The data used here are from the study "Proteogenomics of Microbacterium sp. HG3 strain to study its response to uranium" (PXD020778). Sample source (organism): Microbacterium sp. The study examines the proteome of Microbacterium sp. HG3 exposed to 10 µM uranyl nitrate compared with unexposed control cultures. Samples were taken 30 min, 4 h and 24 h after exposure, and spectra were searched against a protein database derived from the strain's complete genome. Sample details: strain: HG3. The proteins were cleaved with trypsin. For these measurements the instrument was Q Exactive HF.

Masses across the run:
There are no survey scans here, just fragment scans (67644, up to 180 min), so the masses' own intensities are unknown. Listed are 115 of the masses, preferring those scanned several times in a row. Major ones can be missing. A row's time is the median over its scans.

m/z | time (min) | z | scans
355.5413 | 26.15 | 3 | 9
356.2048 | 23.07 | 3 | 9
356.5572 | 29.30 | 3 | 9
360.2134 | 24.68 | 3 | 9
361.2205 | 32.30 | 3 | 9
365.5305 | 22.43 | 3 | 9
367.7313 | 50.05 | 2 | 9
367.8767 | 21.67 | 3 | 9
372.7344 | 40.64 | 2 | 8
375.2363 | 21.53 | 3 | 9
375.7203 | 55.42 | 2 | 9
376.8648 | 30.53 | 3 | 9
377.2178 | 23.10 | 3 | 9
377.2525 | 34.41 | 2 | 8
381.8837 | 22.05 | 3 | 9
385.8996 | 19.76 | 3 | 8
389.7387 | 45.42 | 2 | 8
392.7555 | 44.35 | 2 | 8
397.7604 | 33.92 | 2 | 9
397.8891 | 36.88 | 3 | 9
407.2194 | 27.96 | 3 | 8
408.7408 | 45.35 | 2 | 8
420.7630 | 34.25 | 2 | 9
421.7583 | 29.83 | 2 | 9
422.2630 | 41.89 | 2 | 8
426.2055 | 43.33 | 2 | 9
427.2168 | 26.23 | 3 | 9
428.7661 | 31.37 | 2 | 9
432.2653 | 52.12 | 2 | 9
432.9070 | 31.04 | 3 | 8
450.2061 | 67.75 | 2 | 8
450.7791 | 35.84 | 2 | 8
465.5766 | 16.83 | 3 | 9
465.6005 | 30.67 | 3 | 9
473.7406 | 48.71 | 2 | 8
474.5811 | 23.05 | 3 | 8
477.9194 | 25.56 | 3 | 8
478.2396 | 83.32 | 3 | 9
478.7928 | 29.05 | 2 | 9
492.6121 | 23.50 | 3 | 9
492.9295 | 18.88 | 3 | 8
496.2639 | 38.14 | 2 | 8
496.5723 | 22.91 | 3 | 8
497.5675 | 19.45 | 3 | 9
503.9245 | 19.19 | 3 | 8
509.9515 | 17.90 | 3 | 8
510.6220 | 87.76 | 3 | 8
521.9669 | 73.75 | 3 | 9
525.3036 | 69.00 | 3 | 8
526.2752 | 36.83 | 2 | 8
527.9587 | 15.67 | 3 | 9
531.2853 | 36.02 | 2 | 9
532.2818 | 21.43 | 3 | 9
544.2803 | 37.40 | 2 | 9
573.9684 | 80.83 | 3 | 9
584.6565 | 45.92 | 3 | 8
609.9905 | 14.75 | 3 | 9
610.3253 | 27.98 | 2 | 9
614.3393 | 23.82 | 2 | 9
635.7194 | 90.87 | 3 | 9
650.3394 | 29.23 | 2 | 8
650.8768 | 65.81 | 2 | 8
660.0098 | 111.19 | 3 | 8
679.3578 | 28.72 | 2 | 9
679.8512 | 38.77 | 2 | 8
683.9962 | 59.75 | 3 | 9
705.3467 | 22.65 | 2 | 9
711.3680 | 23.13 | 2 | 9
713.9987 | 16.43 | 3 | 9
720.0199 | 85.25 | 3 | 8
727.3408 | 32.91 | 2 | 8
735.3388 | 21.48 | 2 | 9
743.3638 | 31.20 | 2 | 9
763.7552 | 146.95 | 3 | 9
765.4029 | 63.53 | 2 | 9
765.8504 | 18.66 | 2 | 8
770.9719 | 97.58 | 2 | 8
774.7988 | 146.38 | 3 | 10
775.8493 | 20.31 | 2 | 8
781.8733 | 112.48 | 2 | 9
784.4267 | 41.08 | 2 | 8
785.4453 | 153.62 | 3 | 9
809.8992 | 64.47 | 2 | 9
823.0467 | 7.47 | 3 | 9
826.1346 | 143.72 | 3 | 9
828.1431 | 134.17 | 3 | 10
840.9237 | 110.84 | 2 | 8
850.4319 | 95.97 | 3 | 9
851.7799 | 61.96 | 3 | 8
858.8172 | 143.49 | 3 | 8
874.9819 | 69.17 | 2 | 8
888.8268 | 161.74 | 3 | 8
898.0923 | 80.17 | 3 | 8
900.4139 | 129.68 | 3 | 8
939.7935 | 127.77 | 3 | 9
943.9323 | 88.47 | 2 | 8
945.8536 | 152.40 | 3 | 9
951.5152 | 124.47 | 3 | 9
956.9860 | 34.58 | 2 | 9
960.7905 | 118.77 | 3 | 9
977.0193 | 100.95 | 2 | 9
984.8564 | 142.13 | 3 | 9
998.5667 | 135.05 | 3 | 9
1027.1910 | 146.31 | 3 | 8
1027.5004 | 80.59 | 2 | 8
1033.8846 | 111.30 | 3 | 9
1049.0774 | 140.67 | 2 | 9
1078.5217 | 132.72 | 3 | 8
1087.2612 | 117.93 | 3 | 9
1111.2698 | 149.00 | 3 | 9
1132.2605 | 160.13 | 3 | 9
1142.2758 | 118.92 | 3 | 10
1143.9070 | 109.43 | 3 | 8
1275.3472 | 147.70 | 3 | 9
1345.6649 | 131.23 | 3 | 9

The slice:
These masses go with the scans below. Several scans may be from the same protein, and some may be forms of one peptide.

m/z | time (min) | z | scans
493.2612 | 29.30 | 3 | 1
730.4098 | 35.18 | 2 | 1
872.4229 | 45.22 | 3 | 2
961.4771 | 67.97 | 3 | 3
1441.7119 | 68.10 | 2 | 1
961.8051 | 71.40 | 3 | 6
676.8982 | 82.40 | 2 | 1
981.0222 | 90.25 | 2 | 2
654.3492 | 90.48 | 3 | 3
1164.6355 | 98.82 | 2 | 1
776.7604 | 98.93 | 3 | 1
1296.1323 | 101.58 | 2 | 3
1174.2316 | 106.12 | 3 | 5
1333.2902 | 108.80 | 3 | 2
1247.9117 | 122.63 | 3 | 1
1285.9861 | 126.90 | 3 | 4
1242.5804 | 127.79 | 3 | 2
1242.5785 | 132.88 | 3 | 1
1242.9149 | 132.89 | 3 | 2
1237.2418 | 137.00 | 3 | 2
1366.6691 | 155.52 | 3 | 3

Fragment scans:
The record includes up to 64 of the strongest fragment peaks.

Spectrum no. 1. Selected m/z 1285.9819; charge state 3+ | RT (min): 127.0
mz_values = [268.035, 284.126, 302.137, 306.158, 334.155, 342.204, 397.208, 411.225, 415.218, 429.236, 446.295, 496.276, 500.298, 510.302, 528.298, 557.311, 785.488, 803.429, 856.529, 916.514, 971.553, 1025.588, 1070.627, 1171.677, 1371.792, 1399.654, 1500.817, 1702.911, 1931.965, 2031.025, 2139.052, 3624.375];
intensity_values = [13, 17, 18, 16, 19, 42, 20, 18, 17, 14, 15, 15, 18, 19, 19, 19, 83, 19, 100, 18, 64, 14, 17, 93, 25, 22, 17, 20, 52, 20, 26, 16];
Fragment annotation:
446.295 → y4
785.488 → y7
856.529 → y8
971.553 → y9
1070.627 → y10
1171.677 → y11
1371.792 → y13
1500.817 → y14
1702.911 → y16
1931.965 → y18
2031.025 → y19
342.204 → b3
429.236 → b4
528.298 → b5
803.429 → b8
916.514 → b9
411.225 → b4-H2O
510.302 → b5-H2O
284.126 → DAP internal
302.137 → DSV internal
415.218 → LDSV internal
Rank 1: ILDSVFAGLAFYDGDGALVNDMAESITVDAPNKVTVK - fairly confident

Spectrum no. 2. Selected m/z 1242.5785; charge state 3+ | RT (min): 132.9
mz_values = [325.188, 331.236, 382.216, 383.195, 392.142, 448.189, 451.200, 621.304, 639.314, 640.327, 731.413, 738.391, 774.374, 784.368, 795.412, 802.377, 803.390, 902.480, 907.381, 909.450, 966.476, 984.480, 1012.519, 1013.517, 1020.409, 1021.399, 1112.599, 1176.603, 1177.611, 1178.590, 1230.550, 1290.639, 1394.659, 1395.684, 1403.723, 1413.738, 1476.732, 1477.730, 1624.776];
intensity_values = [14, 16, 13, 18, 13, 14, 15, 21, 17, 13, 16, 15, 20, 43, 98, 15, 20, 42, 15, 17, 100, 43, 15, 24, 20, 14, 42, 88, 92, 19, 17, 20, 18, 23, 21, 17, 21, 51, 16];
Fragment annotation:
331.236 → y3
738.391 → y6
795.412 → y7
909.450 → y8
966.476 → y9
1176.603 → y11
1290.639 → y12
1476.732 → y14
639.314 → b6
802.377 → b7
1012.519 → b9
731.413 → y7-CH4SO
902.480 → y9-CH4SO
803.390 → y15-H2O++
621.304 → b6-H2O
784.368 → b7-H2O
325.188 → NPI internal
383.195 → PDVA internal
1177.611 → y11 isotope
Rank 1: LGYSAFYPLPDVAFEDMDAFGENPIGNGPYM(+15.99)LAK - fairly confident

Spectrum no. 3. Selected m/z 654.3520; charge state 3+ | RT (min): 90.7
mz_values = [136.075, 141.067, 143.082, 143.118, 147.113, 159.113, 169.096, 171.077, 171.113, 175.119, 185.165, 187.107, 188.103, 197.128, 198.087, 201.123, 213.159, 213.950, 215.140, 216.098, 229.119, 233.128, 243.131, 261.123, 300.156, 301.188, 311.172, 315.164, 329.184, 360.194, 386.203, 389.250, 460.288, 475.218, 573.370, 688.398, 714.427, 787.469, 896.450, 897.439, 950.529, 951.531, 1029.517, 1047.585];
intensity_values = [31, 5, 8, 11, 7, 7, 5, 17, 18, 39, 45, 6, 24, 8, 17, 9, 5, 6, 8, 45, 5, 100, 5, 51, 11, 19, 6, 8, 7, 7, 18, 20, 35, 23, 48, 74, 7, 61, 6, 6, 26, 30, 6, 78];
Fragment annotation:
175.119 → y1
389.250 → y3
460.288 → y4
573.370 → y5
688.398 → y6
787.469 → y7
950.529 → y8
1047.585 → y9
216.098 → b2
329.184 → b3
386.203 → b4
198.087 → b2-H2O
311.172 → b3-H2O
896.450 → b10-H2O
897.439 → b10-NH3
188.103 → a2
301.188 → a3
143.118 → LG-CO internal
169.096 → AP internal
171.113 → LG internal
197.128 → TL-H2O internal
201.123 → DL-CO internal
215.140 → TL internal
229.119 → DL internal
233.128 → PY-CO internal
243.131 → IE internal
261.123 → PY internal
300.156 → GIE internal
360.194 → PYV internal
475.218 → PYVD internal
136.075 → imm(Y)
951.531 → y8 isotope
Rank 1: NTLGIEASGAPYVDLATLR - confident

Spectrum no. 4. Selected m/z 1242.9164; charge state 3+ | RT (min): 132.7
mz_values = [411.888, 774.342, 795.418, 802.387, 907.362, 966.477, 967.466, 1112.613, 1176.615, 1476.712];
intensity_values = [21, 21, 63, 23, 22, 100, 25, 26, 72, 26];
Fragment annotation:
795.418 → y7
966.477 → y9
1176.615 → y11
1476.712 → y14
802.387 → b7
1112.613 → y11-CH4SO
Rank 1: LGYSAFYPLPDVAFEDMDAFGENPIGNGPYM(+15.99)LAK at M+1 - tentative

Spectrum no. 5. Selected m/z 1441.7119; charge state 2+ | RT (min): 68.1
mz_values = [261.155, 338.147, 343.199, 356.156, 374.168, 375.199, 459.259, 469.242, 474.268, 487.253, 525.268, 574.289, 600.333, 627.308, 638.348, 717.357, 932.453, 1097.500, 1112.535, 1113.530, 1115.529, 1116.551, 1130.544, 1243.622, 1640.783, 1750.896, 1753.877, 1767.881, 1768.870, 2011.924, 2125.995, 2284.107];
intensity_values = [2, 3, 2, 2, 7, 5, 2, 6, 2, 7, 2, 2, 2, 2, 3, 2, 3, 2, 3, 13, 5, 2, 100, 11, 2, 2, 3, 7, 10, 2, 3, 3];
Fragment annotation:
261.155 → y3
375.199 → y4
474.268 → y5
717.357 → y7
932.453 → y9
1130.544 → y11
1243.622 → y12
1767.881 → y17
374.168 → b5
487.253 → b6
600.333 → b7
1115.529 → b13
1112.535 → y11-H2O
1113.530 → y11-NH3
356.156 → b5-H2O
469.242 → b6-H2O
459.259 → a6
343.199 → ASAI internal
525.268 → PENAL internal
638.348 → PENALI internal
1768.870 → y17 isotope
Rank 1: GSASAIISANGGEPENALIPTNTNEVNGGK - fairly confident

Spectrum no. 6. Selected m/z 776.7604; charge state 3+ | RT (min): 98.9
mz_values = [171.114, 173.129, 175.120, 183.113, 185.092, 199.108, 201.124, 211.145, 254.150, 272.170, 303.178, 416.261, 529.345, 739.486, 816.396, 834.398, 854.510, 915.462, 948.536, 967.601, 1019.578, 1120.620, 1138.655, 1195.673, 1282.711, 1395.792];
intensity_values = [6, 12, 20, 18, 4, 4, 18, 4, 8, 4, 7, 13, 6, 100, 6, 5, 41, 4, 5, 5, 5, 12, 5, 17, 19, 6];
Fragment annotation:
175.120 → y1
303.178 → y2
416.261 → y3
529.345 → y4
739.486 → y6
854.510 → y7
967.601 → y8
1138.655 → y10
1195.673 → y11
1282.711 → y12
1395.792 → y13
201.124 → b2
834.398 → b9
183.113 → b2-H2O
254.150 → b3-H2O
816.396 → b9-H2O
915.462 → b10-H2O
173.129 → a2
171.114 → AV internal
211.145 → PL internal
Rank 1: VTATGTTMAVLSGGNIDPLLLQR - confident

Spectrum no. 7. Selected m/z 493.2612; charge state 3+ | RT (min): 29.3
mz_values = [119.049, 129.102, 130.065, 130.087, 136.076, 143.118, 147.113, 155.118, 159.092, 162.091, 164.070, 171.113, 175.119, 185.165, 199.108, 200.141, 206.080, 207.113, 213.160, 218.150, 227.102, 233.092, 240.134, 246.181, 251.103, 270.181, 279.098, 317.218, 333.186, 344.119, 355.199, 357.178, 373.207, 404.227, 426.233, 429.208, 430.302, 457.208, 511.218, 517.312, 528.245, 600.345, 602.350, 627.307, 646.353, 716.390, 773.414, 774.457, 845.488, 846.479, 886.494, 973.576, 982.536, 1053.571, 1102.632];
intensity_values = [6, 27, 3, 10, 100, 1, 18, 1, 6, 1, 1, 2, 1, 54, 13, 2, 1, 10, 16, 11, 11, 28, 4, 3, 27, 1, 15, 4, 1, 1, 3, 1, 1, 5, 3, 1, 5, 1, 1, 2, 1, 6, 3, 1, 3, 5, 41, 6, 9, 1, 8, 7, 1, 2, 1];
Fragment annotation:
147.113 → y1
218.150 → y2
404.227 → y3
517.312 → y4
646.353 → y5
774.457 → y6
845.488 → y7
973.576 → y8
1102.632 → y9
600.345 → y10++
279.098 → b2
129.102 → y1-H2O
130.087 → y1-NH3
200.141 → y2-H2O
251.103 → a2
199.108 → PE-CO internal
227.102 → PE internal
355.199 → PEK internal
426.233 → PEKA internal
136.076 → imm(Y)
159.092 → imm(W)
Rank 1: YDPEKAKELWAK - confident
Probable co-eluting peptide: VLGNGDIAVK (2+), giving b2 213.160, y2 246.181, b3 270.181, y3 317.218, y4 430.302, y6 602.350, y7 716.390, y8 773.414, y9 886.494

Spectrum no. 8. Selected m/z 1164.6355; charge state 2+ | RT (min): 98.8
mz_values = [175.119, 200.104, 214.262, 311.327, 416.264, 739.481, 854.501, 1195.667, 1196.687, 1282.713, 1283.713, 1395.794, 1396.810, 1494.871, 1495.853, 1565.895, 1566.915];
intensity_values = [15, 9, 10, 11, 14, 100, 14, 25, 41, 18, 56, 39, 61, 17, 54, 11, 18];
Same neutral mass as scan 6, in a different charge state and at about the same time. Recurring here: that scan's y1, y3, y6, y7, y11, y12 and y13.
Fragment annotation:
175.119 → y1
416.264 → y3
739.481 → y6
854.501 → y7
1195.667 → y11
1282.713 → y12
1395.794 → y13
1494.871 → y14
1565.895 → y15
Rank 1: VTATGTTMAVLSGGNIDPLLLQR - fairly confident

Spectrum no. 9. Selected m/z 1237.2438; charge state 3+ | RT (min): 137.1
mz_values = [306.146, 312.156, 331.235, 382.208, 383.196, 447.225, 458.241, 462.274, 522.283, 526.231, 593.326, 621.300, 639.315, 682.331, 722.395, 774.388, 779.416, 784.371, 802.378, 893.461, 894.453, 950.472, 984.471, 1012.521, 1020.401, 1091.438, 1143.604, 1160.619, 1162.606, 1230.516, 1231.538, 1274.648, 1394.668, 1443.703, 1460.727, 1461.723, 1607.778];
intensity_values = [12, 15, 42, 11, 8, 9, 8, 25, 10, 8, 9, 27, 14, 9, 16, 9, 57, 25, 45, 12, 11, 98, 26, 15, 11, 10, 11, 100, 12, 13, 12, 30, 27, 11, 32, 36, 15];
Compared with scan 2, this peptide measures about 16.00 Da lighter. The peaks in common include that scan's b6, b7, b9 and y3. Moved by the same mass: scan 2's y6 to 722.395, y7 to 779.416, y8 to 893.461, y9 to 950.472, y11 to 1160.619.
Fragment annotation:
331.235 → y3
462.274 → y4
722.395 → y6
779.416 → y7
893.461 → y8
447.225 → y8++
950.472 → y9
1160.619 → y11
1274.648 → y12
1460.727 → y14
1607.778 → y15
639.315 → b6
802.378 → b7
1012.521 → b9
1143.604 → y11-NH3
1443.703 → y14-NH3
621.300 → b6-H2O
784.371 → b7-H2O
774.388 → a7
306.146 → SAF internal
312.156 → PDV internal
382.208 → NPIG internal
383.196 → PDVA internal
593.326 → PLPDVA internal
1461.723 → y14 isotope
Rank 1: LGYSAFYPLPDVAFEDMDAFGENPIGNGPYMLAK - fairly confident

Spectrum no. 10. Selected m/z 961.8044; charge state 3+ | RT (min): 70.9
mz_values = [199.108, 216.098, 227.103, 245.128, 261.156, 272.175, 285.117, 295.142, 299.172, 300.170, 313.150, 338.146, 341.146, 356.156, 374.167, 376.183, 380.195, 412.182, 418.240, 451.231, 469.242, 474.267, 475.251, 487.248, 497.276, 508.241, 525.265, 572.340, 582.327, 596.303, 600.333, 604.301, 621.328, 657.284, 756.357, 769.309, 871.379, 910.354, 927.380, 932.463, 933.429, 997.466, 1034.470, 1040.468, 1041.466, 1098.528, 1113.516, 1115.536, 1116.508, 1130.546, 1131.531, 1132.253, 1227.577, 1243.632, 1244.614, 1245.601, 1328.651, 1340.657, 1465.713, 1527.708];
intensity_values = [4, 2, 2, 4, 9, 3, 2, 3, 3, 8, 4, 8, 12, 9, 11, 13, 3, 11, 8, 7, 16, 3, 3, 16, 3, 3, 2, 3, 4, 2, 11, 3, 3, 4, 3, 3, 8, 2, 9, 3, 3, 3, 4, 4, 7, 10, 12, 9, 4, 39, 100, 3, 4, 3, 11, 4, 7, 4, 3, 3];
Against scan 5, the neutral mass is about 0.98 Da heavier. Shared peaks include scan 5's b5, b6, b7, b13 and y3. Moved by the same mass: that scan's y4 to 376.183, y5 to 475.251, y9 to 933.429, y11 to 1131.531, y12 to 1244.614.
Fragment annotation:
261.156 → y3
376.183 → y4
475.251 → y5
604.301 → y6
933.429 → y9
1034.470 → y10
1131.531 → y11
1244.614 → y12
216.098 → b3
374.167 → b5
487.248 → b6
600.333 → b7
1115.536 → b13
1113.516 → y11-H2O
1227.577 → y12-NH3
1340.657 → y13-NH3
997.466 → y20-H2O++
285.117 → b4-H2O
356.156 → b5-H2O
469.242 → b6-H2O
582.327 → b7-H2O
572.340 → a7
199.108 → PT internal
227.103 → EP internal
295.142 → PTN-H2O internal
299.172 → NAL internal
313.150 → PTN internal
341.146 → PEN internal
412.182 → PENA internal
525.265 → PENAL internal
657.284 → PTNTNE internal
Rank 1: GSASAIISANGGEPENALIPTNTNEVN(+0.98)GGK - fairly confident

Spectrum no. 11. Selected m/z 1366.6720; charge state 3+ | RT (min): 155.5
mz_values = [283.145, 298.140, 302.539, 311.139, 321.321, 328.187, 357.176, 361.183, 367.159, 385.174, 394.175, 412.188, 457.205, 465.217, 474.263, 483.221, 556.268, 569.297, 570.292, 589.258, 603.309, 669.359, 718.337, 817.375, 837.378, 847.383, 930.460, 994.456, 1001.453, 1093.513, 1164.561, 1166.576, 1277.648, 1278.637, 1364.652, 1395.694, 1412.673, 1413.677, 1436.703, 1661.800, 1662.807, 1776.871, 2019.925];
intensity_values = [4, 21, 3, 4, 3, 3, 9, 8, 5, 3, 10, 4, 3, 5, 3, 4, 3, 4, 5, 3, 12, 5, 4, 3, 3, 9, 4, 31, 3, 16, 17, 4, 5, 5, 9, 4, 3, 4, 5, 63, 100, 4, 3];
Fragment annotation:
361.183 → y3
474.263 → y4
603.309 → y5
718.337 → y6
847.383 → y7
994.456 → y8
1093.513 → y9
1164.561 → y10
1277.648 → y11
1364.652 → y12
1661.800 → y15
311.139 → b2
412.188 → b3
483.221 → b4
837.378 → b8
1412.673 → b13
394.175 → b3-H2O
465.217 → b4-H2O
283.145 → a2
298.140 → APE internal
328.187 → IDV internal
357.176 → IDQ internal
385.174 → PEAS internal
569.297 → PEASLA internal
589.258 → PEGAYA internal
1413.677 → b13 isotope
1662.807 → y15 isotope
Rank 1: FYTAPEGAYADLLGGNIDVIDQIPEASLAVFEDELGER - fairly confident

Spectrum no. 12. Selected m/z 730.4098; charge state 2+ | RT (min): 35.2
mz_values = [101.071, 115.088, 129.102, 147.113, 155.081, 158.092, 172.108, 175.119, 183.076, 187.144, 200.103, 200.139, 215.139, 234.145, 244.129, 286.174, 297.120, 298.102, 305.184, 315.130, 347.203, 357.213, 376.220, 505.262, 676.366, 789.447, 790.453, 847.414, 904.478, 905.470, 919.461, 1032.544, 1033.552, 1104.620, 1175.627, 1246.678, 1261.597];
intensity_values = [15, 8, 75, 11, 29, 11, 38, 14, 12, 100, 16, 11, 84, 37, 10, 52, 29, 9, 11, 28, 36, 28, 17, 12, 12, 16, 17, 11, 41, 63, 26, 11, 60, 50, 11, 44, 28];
Fragment annotation:
175.119 → y1
347.203 → y3
676.366 → y6
789.447 → y7
904.478 → y8
215.139 → b2
286.174 → b3
357.213 → b4
158.092 → y1-NH3
187.144 → a2
Rank 1: TLAAAKDITLDTAR - confident
Probable co-eluting peptide: QADLNANDIEAASK (2+), giving y1 147.113, b2 200.103, y2 234.145, y3 305.184, b3 315.130, y4 376.220, y5 505.262, y8 847.414

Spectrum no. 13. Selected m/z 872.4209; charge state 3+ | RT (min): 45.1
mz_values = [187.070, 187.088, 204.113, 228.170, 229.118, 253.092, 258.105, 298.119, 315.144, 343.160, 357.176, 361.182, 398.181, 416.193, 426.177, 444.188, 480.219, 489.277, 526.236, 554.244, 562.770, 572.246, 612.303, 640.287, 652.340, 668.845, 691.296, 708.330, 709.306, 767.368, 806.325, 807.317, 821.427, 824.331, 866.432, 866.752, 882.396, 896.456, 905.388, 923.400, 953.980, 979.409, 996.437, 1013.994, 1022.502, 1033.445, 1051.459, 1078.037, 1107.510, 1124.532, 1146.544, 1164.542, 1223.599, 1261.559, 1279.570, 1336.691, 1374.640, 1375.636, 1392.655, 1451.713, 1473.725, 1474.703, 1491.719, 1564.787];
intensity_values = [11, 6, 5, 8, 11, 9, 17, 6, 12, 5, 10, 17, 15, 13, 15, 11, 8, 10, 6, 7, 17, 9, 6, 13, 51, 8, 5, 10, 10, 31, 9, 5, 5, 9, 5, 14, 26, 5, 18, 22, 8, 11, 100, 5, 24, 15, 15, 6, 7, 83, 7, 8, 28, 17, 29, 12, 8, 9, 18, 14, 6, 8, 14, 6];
Fragment annotation:
361.182 → y3
489.277 → y4
652.340 → y5
767.368 → y6
882.396 → y7
996.437 → y8
1124.532 → y9
562.770 → y9++
1223.599 → y10
612.303 → y10++
1336.691 → y11
668.845 → y11++
1451.713 → y12
1564.787 → y13
896.456 → y15++
953.980 → y16++
1022.502 → y17++
187.070 → b2
258.105 → b3
444.188 → b4
572.246 → b5
709.306 → b6
824.331 → b7
923.400 → b8
1051.459 → b9
526.236 → b9++
1164.542 → b10
1279.570 → b11
640.287 → b11++
1392.655 → b12
1491.719 → b13
979.409 → y8-NH3
1107.510 → y9-NH3
1013.994 → y17-NH3++
426.177 → b4-H2O
691.296 → b6-H2O
806.325 → b7-H2O
905.388 → b8-H2O
1033.445 → b9-H2O
1261.559 → b11-H2O
1374.640 → b12-H2O
1375.636 → b12-NH3
1474.703 → b13-NH3
416.193 → a4
866.752 → precursor-NH3+++
228.170 → VK internal
229.118 → ID internal
253.092 → HD internal
315.144 → WQ internal
343.160 → DVQ internal
357.176 → QID internal
480.219 → QHDV internal
Rank 1: EGAWQHDVQIDLVKNDDYKGER - confident

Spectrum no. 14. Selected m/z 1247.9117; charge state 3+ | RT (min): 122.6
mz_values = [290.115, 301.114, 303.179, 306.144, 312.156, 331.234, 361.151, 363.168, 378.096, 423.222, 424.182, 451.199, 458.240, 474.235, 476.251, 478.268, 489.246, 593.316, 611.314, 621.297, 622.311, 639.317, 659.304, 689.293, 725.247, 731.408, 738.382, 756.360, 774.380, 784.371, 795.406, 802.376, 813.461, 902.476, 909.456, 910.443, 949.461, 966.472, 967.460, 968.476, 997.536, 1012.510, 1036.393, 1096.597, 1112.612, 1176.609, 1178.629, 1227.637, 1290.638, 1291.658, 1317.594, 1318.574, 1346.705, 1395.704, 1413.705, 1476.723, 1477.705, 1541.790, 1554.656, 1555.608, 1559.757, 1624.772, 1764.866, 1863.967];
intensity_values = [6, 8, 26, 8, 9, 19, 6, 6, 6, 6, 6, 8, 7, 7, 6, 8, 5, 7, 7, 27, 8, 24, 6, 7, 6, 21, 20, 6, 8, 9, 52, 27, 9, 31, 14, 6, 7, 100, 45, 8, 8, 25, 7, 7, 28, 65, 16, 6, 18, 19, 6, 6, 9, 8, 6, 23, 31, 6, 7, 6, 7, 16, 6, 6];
Against scan 2, this peptide measures about 16.00 Da heavier. Shared peaks include scan 2's y3, y6, y7, y8, y9, y11, y12 and y14.
Fragment annotation:
331.234 → y3
478.268 → y4
738.382 → y6
795.406 → y7
909.456 → y8
966.472 → y9
1176.609 → y11
1290.638 → y12
1476.723 → y14
639.317 → b6
802.376 → b7
1012.510 → b9
1541.790 → b14
731.408 → y7-CH4SO
902.476 → y9-CH4SO
949.461 → y9-NH3
1112.612 → y11-CH4SO
474.235 → b5-H2O
621.297 → b6-H2O
784.371 → b7-H2O
774.380 → a7
301.114 → GEN internal
306.144 → SAF internal
312.156 → PDV internal
378.096 → DM(+15.99)D internal
423.222 → PLPD internal
659.304 → PDVAFE internal
Rank 1: LGYSAFYPLPDVAFEDM(+15.99)DAFGENPIGNGPYM(+15.99)LAK - fairly confident

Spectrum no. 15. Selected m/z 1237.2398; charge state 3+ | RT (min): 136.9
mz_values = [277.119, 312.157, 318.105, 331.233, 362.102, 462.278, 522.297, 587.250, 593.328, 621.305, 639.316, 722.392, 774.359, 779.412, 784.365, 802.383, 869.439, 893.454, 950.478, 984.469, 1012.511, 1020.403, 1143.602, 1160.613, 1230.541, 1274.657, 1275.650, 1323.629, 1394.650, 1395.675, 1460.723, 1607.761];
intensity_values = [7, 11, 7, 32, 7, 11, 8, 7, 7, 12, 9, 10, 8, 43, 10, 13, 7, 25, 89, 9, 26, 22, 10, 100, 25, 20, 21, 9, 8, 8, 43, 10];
The same precursor as scan 9 and at about the same time. The peaks in common include that scan's y4, y6, y7, y8, y9, y11, y12 and y14.
Fragment annotation:
331.233 → y3
462.278 → y4
722.392 → y6
779.412 → y7
893.454 → y8
950.478 → y9
1160.613 → y11
1274.657 → y12
1460.723 → y14
639.316 → b6
802.383 → b7
1012.511 → b9
1143.602 → y11-NH3
621.305 → b6-H2O
784.365 → b7-H2O
277.119 → FE internal
312.157 → PDV internal
362.102 → DMD internal
522.297 → PLPDV internal
593.328 → PLPDVA internal
1275.650 → y12 isotope
Rank 1: LGYSAFYPLPDVAFEDMDAFGENPIGNGPYMLAK - fairly confident

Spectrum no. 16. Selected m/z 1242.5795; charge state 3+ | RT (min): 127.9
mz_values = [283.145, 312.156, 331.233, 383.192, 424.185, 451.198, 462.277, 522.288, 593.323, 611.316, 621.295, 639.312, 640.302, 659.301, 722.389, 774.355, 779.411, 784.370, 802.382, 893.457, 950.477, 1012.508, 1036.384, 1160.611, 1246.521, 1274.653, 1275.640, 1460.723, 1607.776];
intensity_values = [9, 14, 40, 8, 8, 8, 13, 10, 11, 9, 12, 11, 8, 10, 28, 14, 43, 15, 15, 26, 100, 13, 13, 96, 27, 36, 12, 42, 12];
The same precursor as scan 2, but 5 min earlier. A modification may sit on another residue here, which would move the fragments between the two sites. Shared peaks include that scan's b6, b7, b9 and y3.
Fragment annotation:
331.233 → y3
462.277 → y4
722.389 → y6
779.411 → y7
893.457 → y8
950.477 → y9
1160.611 → y11
1274.653 → y12
1460.723 → y14
1607.776 → y15
639.312 → b6
802.382 → b7
1012.508 → b9
621.295 → b6-H2O
784.370 → b7-H2O
611.316 → a6
312.156 → PDV internal
383.192 → PDVA internal
522.288 → PLPDV internal
659.301 → PDVAFE internal
Rank 1: LGYSAFYPLPDVAFEDM(+15.99)DAFGENPIGNGPYMLAK - fairly confident

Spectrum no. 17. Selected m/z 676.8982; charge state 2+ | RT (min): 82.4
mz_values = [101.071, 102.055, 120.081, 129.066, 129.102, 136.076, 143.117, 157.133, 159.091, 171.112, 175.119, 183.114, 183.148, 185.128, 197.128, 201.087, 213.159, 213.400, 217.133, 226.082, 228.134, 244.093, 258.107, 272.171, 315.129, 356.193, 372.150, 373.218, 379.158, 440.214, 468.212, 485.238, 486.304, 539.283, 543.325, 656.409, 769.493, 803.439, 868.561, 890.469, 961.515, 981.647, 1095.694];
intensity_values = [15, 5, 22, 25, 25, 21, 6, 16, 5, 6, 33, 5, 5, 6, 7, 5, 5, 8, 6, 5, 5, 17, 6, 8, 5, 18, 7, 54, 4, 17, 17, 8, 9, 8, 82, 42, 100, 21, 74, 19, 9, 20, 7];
Fragment annotation:
175.119 → y1
373.218 → y3
486.304 → y4
543.325 → y5
656.409 → y6
769.493 → y7
868.561 → y8
981.647 → y9
1095.694 → y10
129.066 → b2
258.107 → b3
372.150 → b4
485.238 → b5
356.193 → y3-NH3
468.212 → b5-NH3
101.071 → a2
143.117 → LG-CO internal
171.112 → LG internal
201.087 → AE internal
213.159 → LV internal
226.082 → EN-H2O internal
228.134 → NL internal
244.093 → EN internal
315.129 → AEN internal
102.055 → imm(E)
Rank 1: GAENLVLLGIPTR - leaning / GAENIVLLGIPTR - doubtful

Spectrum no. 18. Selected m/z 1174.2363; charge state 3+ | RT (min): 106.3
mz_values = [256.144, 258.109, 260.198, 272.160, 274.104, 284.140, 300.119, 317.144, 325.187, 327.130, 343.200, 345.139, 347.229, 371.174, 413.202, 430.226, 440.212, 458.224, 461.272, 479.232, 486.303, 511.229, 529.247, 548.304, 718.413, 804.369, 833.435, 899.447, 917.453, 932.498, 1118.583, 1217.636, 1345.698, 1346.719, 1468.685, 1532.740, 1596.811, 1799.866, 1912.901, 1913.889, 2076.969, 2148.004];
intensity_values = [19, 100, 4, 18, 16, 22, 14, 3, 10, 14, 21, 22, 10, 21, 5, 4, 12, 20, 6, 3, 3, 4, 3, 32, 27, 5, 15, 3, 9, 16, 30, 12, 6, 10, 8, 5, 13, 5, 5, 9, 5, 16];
Fragment annotation:
260.198 → y2
347.229 → y3
461.272 → y4
548.304 → y5
718.413 → y7
833.435 → y8
932.498 → y9
1118.583 → y10
1217.636 → y11
1345.698 → y12
1596.811 → y15
1912.901 → y18
258.109 → b3
458.224 → b5
440.212 → b5-H2O
430.226 → a5
256.144 → PW-CO internal
272.160 → AIS internal
284.140 → PW internal
371.174 → SPW internal
1913.889 → y18 isotope
Rank 1: ADAISPWSGTFQIAYNSDGGHQVWVDAVSNSLK - fairly confident

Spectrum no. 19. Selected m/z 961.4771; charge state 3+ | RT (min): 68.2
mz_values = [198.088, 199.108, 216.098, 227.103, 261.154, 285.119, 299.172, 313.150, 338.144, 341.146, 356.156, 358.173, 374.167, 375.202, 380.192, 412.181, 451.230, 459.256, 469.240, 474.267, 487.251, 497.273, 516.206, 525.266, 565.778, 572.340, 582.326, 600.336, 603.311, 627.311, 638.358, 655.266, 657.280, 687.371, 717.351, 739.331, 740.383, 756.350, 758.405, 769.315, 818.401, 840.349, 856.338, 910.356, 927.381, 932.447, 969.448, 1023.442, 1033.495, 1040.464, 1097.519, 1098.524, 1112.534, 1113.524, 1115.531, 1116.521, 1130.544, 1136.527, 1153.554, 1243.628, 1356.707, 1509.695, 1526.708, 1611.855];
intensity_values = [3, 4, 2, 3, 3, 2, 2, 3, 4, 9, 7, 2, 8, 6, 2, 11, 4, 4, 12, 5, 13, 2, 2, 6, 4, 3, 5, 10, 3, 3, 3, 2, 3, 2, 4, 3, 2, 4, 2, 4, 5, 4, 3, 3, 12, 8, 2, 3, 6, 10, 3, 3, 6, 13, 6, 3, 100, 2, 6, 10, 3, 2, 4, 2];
The same neutral mass as scan 5, at another charge and at about the same time. Recurring here: scan 5's b13, y3, y4, y5, y7, y9, y11 and y12.
Fragment annotation:
261.154 → y3
375.202 → y4
474.267 → y5
603.311 → y6
717.351 → y7
818.401 → y8
932.447 → y9
1033.495 → y10
1130.544 → y11
565.778 → y11++
1243.628 → y12
1356.707 → y13
1098.524 → y22++
216.098 → b3
374.167 → b5
487.251 → b6
600.336 → b7
687.371 → b8
758.405 → b9
1115.531 → b13
1526.708 → b17
358.173 → y4-NH3
1112.534 → y11-H2O
1113.524 → y11-NH3
198.088 → b3-H2O
285.119 → b4-H2O
356.156 → b5-H2O
469.240 → b6-H2O
582.326 → b7-H2O
1097.519 → b13-H2O
1509.695 → b17-NH3
459.256 → a6
572.340 → a7
199.108 → PT internal
227.103 → EP internal
299.172 → NAL internal
313.150 → PTN internal
341.146 → PEN internal
412.181 → PENA internal
525.266 → PENAL internal
657.280 → PTNTNE internal
Rank 1: GSASAIISANGGEPENALIPTNTNEVNGGK - confident

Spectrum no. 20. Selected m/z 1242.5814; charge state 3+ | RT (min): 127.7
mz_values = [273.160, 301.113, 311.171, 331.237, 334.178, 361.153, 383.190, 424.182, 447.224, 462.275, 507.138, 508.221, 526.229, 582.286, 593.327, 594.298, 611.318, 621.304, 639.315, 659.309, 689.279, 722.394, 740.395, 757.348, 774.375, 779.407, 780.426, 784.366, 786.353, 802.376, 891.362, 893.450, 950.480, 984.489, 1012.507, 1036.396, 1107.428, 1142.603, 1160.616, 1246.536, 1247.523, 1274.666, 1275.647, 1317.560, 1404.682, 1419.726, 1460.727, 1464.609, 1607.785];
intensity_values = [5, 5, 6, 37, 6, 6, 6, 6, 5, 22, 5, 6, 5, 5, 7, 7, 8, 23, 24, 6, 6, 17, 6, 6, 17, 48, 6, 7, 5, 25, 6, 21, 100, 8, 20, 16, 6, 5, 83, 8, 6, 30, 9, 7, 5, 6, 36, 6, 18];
Same precursor as scan 16 and at about the same time. The peaks in common include scan 16's y6, y7, y8, y9, y11, y12, y14 and y15.
Fragment annotation:
331.237 → y3
462.275 → y4
722.394 → y6
779.407 → y7
893.450 → y8
447.224 → y8++
950.480 → y9
1160.616 → y11
1274.666 → y12
1460.727 → y14
1607.785 → y15
334.178 → b3
639.315 → b6
802.376 → b7
1012.507 → b9
621.304 → b6-H2O
784.366 → b7-H2O
611.318 → a6
301.113 → GEN internal
507.138 → EDM(+15.99)D internal
593.327 → PLPDVA internal
659.309 → PDVAFE internal
Rank 1: LGYSAFYPLPDVAFEDM(+15.99)DAFGENPIGNGPYMLAK - fairly confident

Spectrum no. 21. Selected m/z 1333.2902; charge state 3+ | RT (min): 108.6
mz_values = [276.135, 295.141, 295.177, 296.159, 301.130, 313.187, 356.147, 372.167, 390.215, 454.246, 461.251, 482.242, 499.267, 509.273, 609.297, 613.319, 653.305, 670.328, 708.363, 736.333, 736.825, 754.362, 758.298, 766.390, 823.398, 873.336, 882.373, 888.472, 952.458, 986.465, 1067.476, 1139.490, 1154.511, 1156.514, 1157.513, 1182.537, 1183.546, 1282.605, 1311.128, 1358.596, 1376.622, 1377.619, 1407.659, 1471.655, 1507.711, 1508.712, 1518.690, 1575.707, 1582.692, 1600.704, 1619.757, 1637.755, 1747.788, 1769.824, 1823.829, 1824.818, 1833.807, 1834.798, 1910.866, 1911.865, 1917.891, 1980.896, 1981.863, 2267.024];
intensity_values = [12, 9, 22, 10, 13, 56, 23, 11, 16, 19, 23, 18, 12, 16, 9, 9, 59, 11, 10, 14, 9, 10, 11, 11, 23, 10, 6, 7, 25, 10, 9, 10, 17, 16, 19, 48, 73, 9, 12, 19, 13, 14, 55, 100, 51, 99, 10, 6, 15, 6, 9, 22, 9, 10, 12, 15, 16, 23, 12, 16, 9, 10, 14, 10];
Fragment annotation: -
Rank 1: none found
Several fragments fit a peptide of similar m/z: QIAWNGLGYEEDPAGSLTLFSFQPGYSDSM(+15.99)KEAGWK (3+), giving b3 313.187, y3 390.215, y4 461.251, b4 499.267, b6 670.328, y8 952.458, y9 1067.476, y10 1154.511, y13 1471.655, y16 1833.807

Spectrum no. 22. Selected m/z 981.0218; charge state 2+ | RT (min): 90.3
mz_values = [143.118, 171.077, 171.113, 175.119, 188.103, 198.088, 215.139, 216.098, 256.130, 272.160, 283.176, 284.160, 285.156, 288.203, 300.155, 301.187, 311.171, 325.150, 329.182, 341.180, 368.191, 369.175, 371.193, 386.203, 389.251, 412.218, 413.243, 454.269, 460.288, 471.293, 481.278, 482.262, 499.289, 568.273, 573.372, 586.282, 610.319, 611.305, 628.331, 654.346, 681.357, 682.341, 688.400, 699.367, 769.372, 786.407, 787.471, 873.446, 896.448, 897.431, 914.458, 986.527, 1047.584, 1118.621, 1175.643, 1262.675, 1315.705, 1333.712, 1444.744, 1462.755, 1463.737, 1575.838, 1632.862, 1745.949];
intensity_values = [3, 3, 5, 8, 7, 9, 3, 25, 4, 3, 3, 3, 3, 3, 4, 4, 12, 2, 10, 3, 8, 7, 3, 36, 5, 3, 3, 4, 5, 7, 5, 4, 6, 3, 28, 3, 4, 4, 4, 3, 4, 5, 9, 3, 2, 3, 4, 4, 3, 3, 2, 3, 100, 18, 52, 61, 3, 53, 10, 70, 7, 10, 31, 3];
Same neutral mass as scan 3, in a different charge state and at about the same time. Shared peaks include scan 3's b4, y1, y3, y4, y5, y6, y7 and y9.
Fragment annotation:
175.119 → y1
288.203 → y2
389.251 → y3
460.288 → y4
573.372 → y5
688.400 → y6
787.471 → y7
1047.584 → y9
1118.621 → y10
1175.643 → y11
1262.675 → y12
1333.712 → y13
1462.755 → y14
1575.838 → y15
1632.862 → y16
1745.949 → y17
216.098 → b2
329.182 → b3
386.203 → b4
499.289 → b5
628.331 → b6
699.367 → b7
786.407 → b8
914.458 → b10
1315.705 → y13-H2O
1444.744 → y14-H2O
198.088 → b2-H2O
311.171 → b3-H2O
368.191 → b4-H2O
369.175 → b4-NH3
481.278 → b5-H2O
482.262 → b5-NH3
610.319 → b6-H2O
611.305 → b6-NH3
681.357 → b7-H2O
682.341 → b7-NH3
769.372 → b8-NH3
896.448 → b10-H2O
897.431 → b10-NH3
188.103 → a2
301.187 → a3
471.293 → a5
143.118 → LG-CO internal
171.113 → LG internal
215.139 → TL internal
272.160 → TLG internal
300.155 → GIE internal
371.193 → GIEA internal
Rank 1: NTLGIEASGAPYVDLATLR - confident

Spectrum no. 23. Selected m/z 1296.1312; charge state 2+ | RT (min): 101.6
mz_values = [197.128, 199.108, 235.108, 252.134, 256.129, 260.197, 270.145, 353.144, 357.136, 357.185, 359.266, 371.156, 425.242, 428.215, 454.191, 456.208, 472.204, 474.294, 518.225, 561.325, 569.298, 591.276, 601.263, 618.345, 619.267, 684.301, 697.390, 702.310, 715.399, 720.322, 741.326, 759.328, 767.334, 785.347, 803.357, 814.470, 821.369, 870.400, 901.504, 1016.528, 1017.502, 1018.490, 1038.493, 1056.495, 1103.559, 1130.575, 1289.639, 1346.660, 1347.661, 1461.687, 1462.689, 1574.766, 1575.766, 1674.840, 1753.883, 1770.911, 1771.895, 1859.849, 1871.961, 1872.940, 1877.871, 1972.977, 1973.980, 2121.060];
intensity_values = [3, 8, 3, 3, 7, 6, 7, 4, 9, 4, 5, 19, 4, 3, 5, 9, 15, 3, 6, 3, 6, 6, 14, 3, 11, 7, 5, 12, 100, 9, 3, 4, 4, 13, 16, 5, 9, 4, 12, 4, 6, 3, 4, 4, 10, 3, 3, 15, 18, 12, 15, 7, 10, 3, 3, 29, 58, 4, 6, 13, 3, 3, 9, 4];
Fragment annotation:
260.197 → y2
359.266 → y3
474.294 → y4
561.325 → y5
618.345 → y6
715.399 → y7
814.470 → y8
901.504 → y9
1016.528 → y10
1103.559 → y11
1289.639 → y12
1346.660 → y13
1461.687 → y14
1574.766 → y15
1972.977 → y19
199.108 → b2
270.145 → b3
472.204 → b5
619.267 → b6
720.322 → b7
821.369 → b8
1130.575 → b11
697.390 → y7-H2O
1753.883 → y17-NH3
252.134 → b3-H2O
454.191 → b5-H2O
601.263 → b6-H2O
702.310 → b7-H2O
803.357 → b8-H2O
591.276 → a6
197.128 → PV internal
256.129 → PAS internal
371.156 → PASD internal
425.242 → PVID internal
456.208 → PGSDV internal
518.225 → PASDF internal
569.298 → PGSDVL internal
1347.661 → y13 isotope
1462.689 → y14 isotope
1575.766 → y15 isotope
Rank 1: TPASDFTTPVIDGWSDSVPGSDVLK - confident

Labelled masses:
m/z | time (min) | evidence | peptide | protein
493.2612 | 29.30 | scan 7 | YDPEKAKELWAK | ABC transporter substrate-binding protein (A0A4Y4B843)
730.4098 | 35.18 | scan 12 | TLAAAKDITLDTAR | -
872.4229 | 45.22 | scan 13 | EGAWQHDVQIDLVKNDDYKGER | ABC transporter substrate-binding protein (A0A4Y4B843)
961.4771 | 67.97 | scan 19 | GSASAIISANGGEPENALIPTNTNEVNGGK | ABC transporter substrate-binding protein (A0A4Y4B843)
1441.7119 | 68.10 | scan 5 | GSASAIISANGGEPENALIPTNTNEVNGGK | ABC transporter substrate-binding protein (A0A4Y4B843)
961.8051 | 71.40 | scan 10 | GSASAIISANGGEPENALIPTNTNEVN(+0.98)GGK | ABC transporter substrate-binding protein (A0A4Y4B843)
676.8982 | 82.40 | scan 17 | GAENLVLLGIPTR (I or L uncertain) | a variant or close relative of pyrR
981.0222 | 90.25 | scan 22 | NTLGIEASGAPYVDLATLR | ABC transporter substrate-binding protein (A0A4Y4B843)
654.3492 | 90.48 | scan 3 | NTLGIEASGAPYVDLATLR | ABC transporter substrate-binding protein (A0A4Y4B843)
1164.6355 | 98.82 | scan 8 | VTATGTTMAVLSGGNIDPLLLQR | -
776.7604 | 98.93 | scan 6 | VTATGTTMAVLSGGNIDPLLLQR | -
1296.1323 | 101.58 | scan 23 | TPASDFTTPVIDGWSDSVPGSDVLK | ABC transporter substrate-binding protein (A0A4Y4B843)
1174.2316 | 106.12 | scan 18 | ADAISPWSGTFQIAYNSDGGHQVWVDAVSNSLK | ABC transporter substrate-binding protein (A0A4Y4B843)
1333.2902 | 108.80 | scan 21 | no label | -
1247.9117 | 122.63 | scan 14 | LGYSAFYPLPDVAFEDM(+15.99)DAFGENPIGNGPYM(+15.99)LAK | ABC transporter substrate-binding protein (A0A4Y4B843)
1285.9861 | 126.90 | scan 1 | ILDSVFAGLAFYDGDGALVNDMAESITVDAPNKVTVK | ABC transporter substrate-binding protein (A0A4Y4B843)
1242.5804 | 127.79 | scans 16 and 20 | LGYSAFYPLPDVAFEDM(+15.99)DAFGENPIGNGPYMLAK | ABC transporter substrate-binding protein (A0A4Y4B843)
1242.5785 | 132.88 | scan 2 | LGYSAFYPLPDVAFEDMDAFGENPIGNGPYM(+15.99)LAK | ABC transporter substrate-binding protein (A0A4Y4B843)
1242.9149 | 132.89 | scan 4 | LGYSAFYPLPDVAFEDMDAFGENPIGNGPYM(+15.99)LAK at M+1 (uncertain) | ABC transporter substrate-binding protein (A0A4Y4B843), if the peptide is right
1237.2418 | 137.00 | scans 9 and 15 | LGYSAFYPLPDVAFEDMDAFGENPIGNGPYMLAK | ABC transporter substrate-binding protein (A0A4Y4B843)
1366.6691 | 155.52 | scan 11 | FYTAPEGAYADLLGGNIDVIDQIPEASLAVFEDELGER | ABC transporter substrate-binding protein (A0A4Y4B843)

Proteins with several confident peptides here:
- Scans 1, 2, 3, 5, 7, 9, 10, 11, 13, 14, 15, 16, 18, 19, 20, 22 and 23: 9 peptides of ABC transporter substrate-binding protein (MLI01_17770, A0A4Y4B843, Microbacterium maritypicum). These scans cover residues 37-103, 182-237, 248-285 and 337-425 of its 547 residues. Scan 4 may belong here too.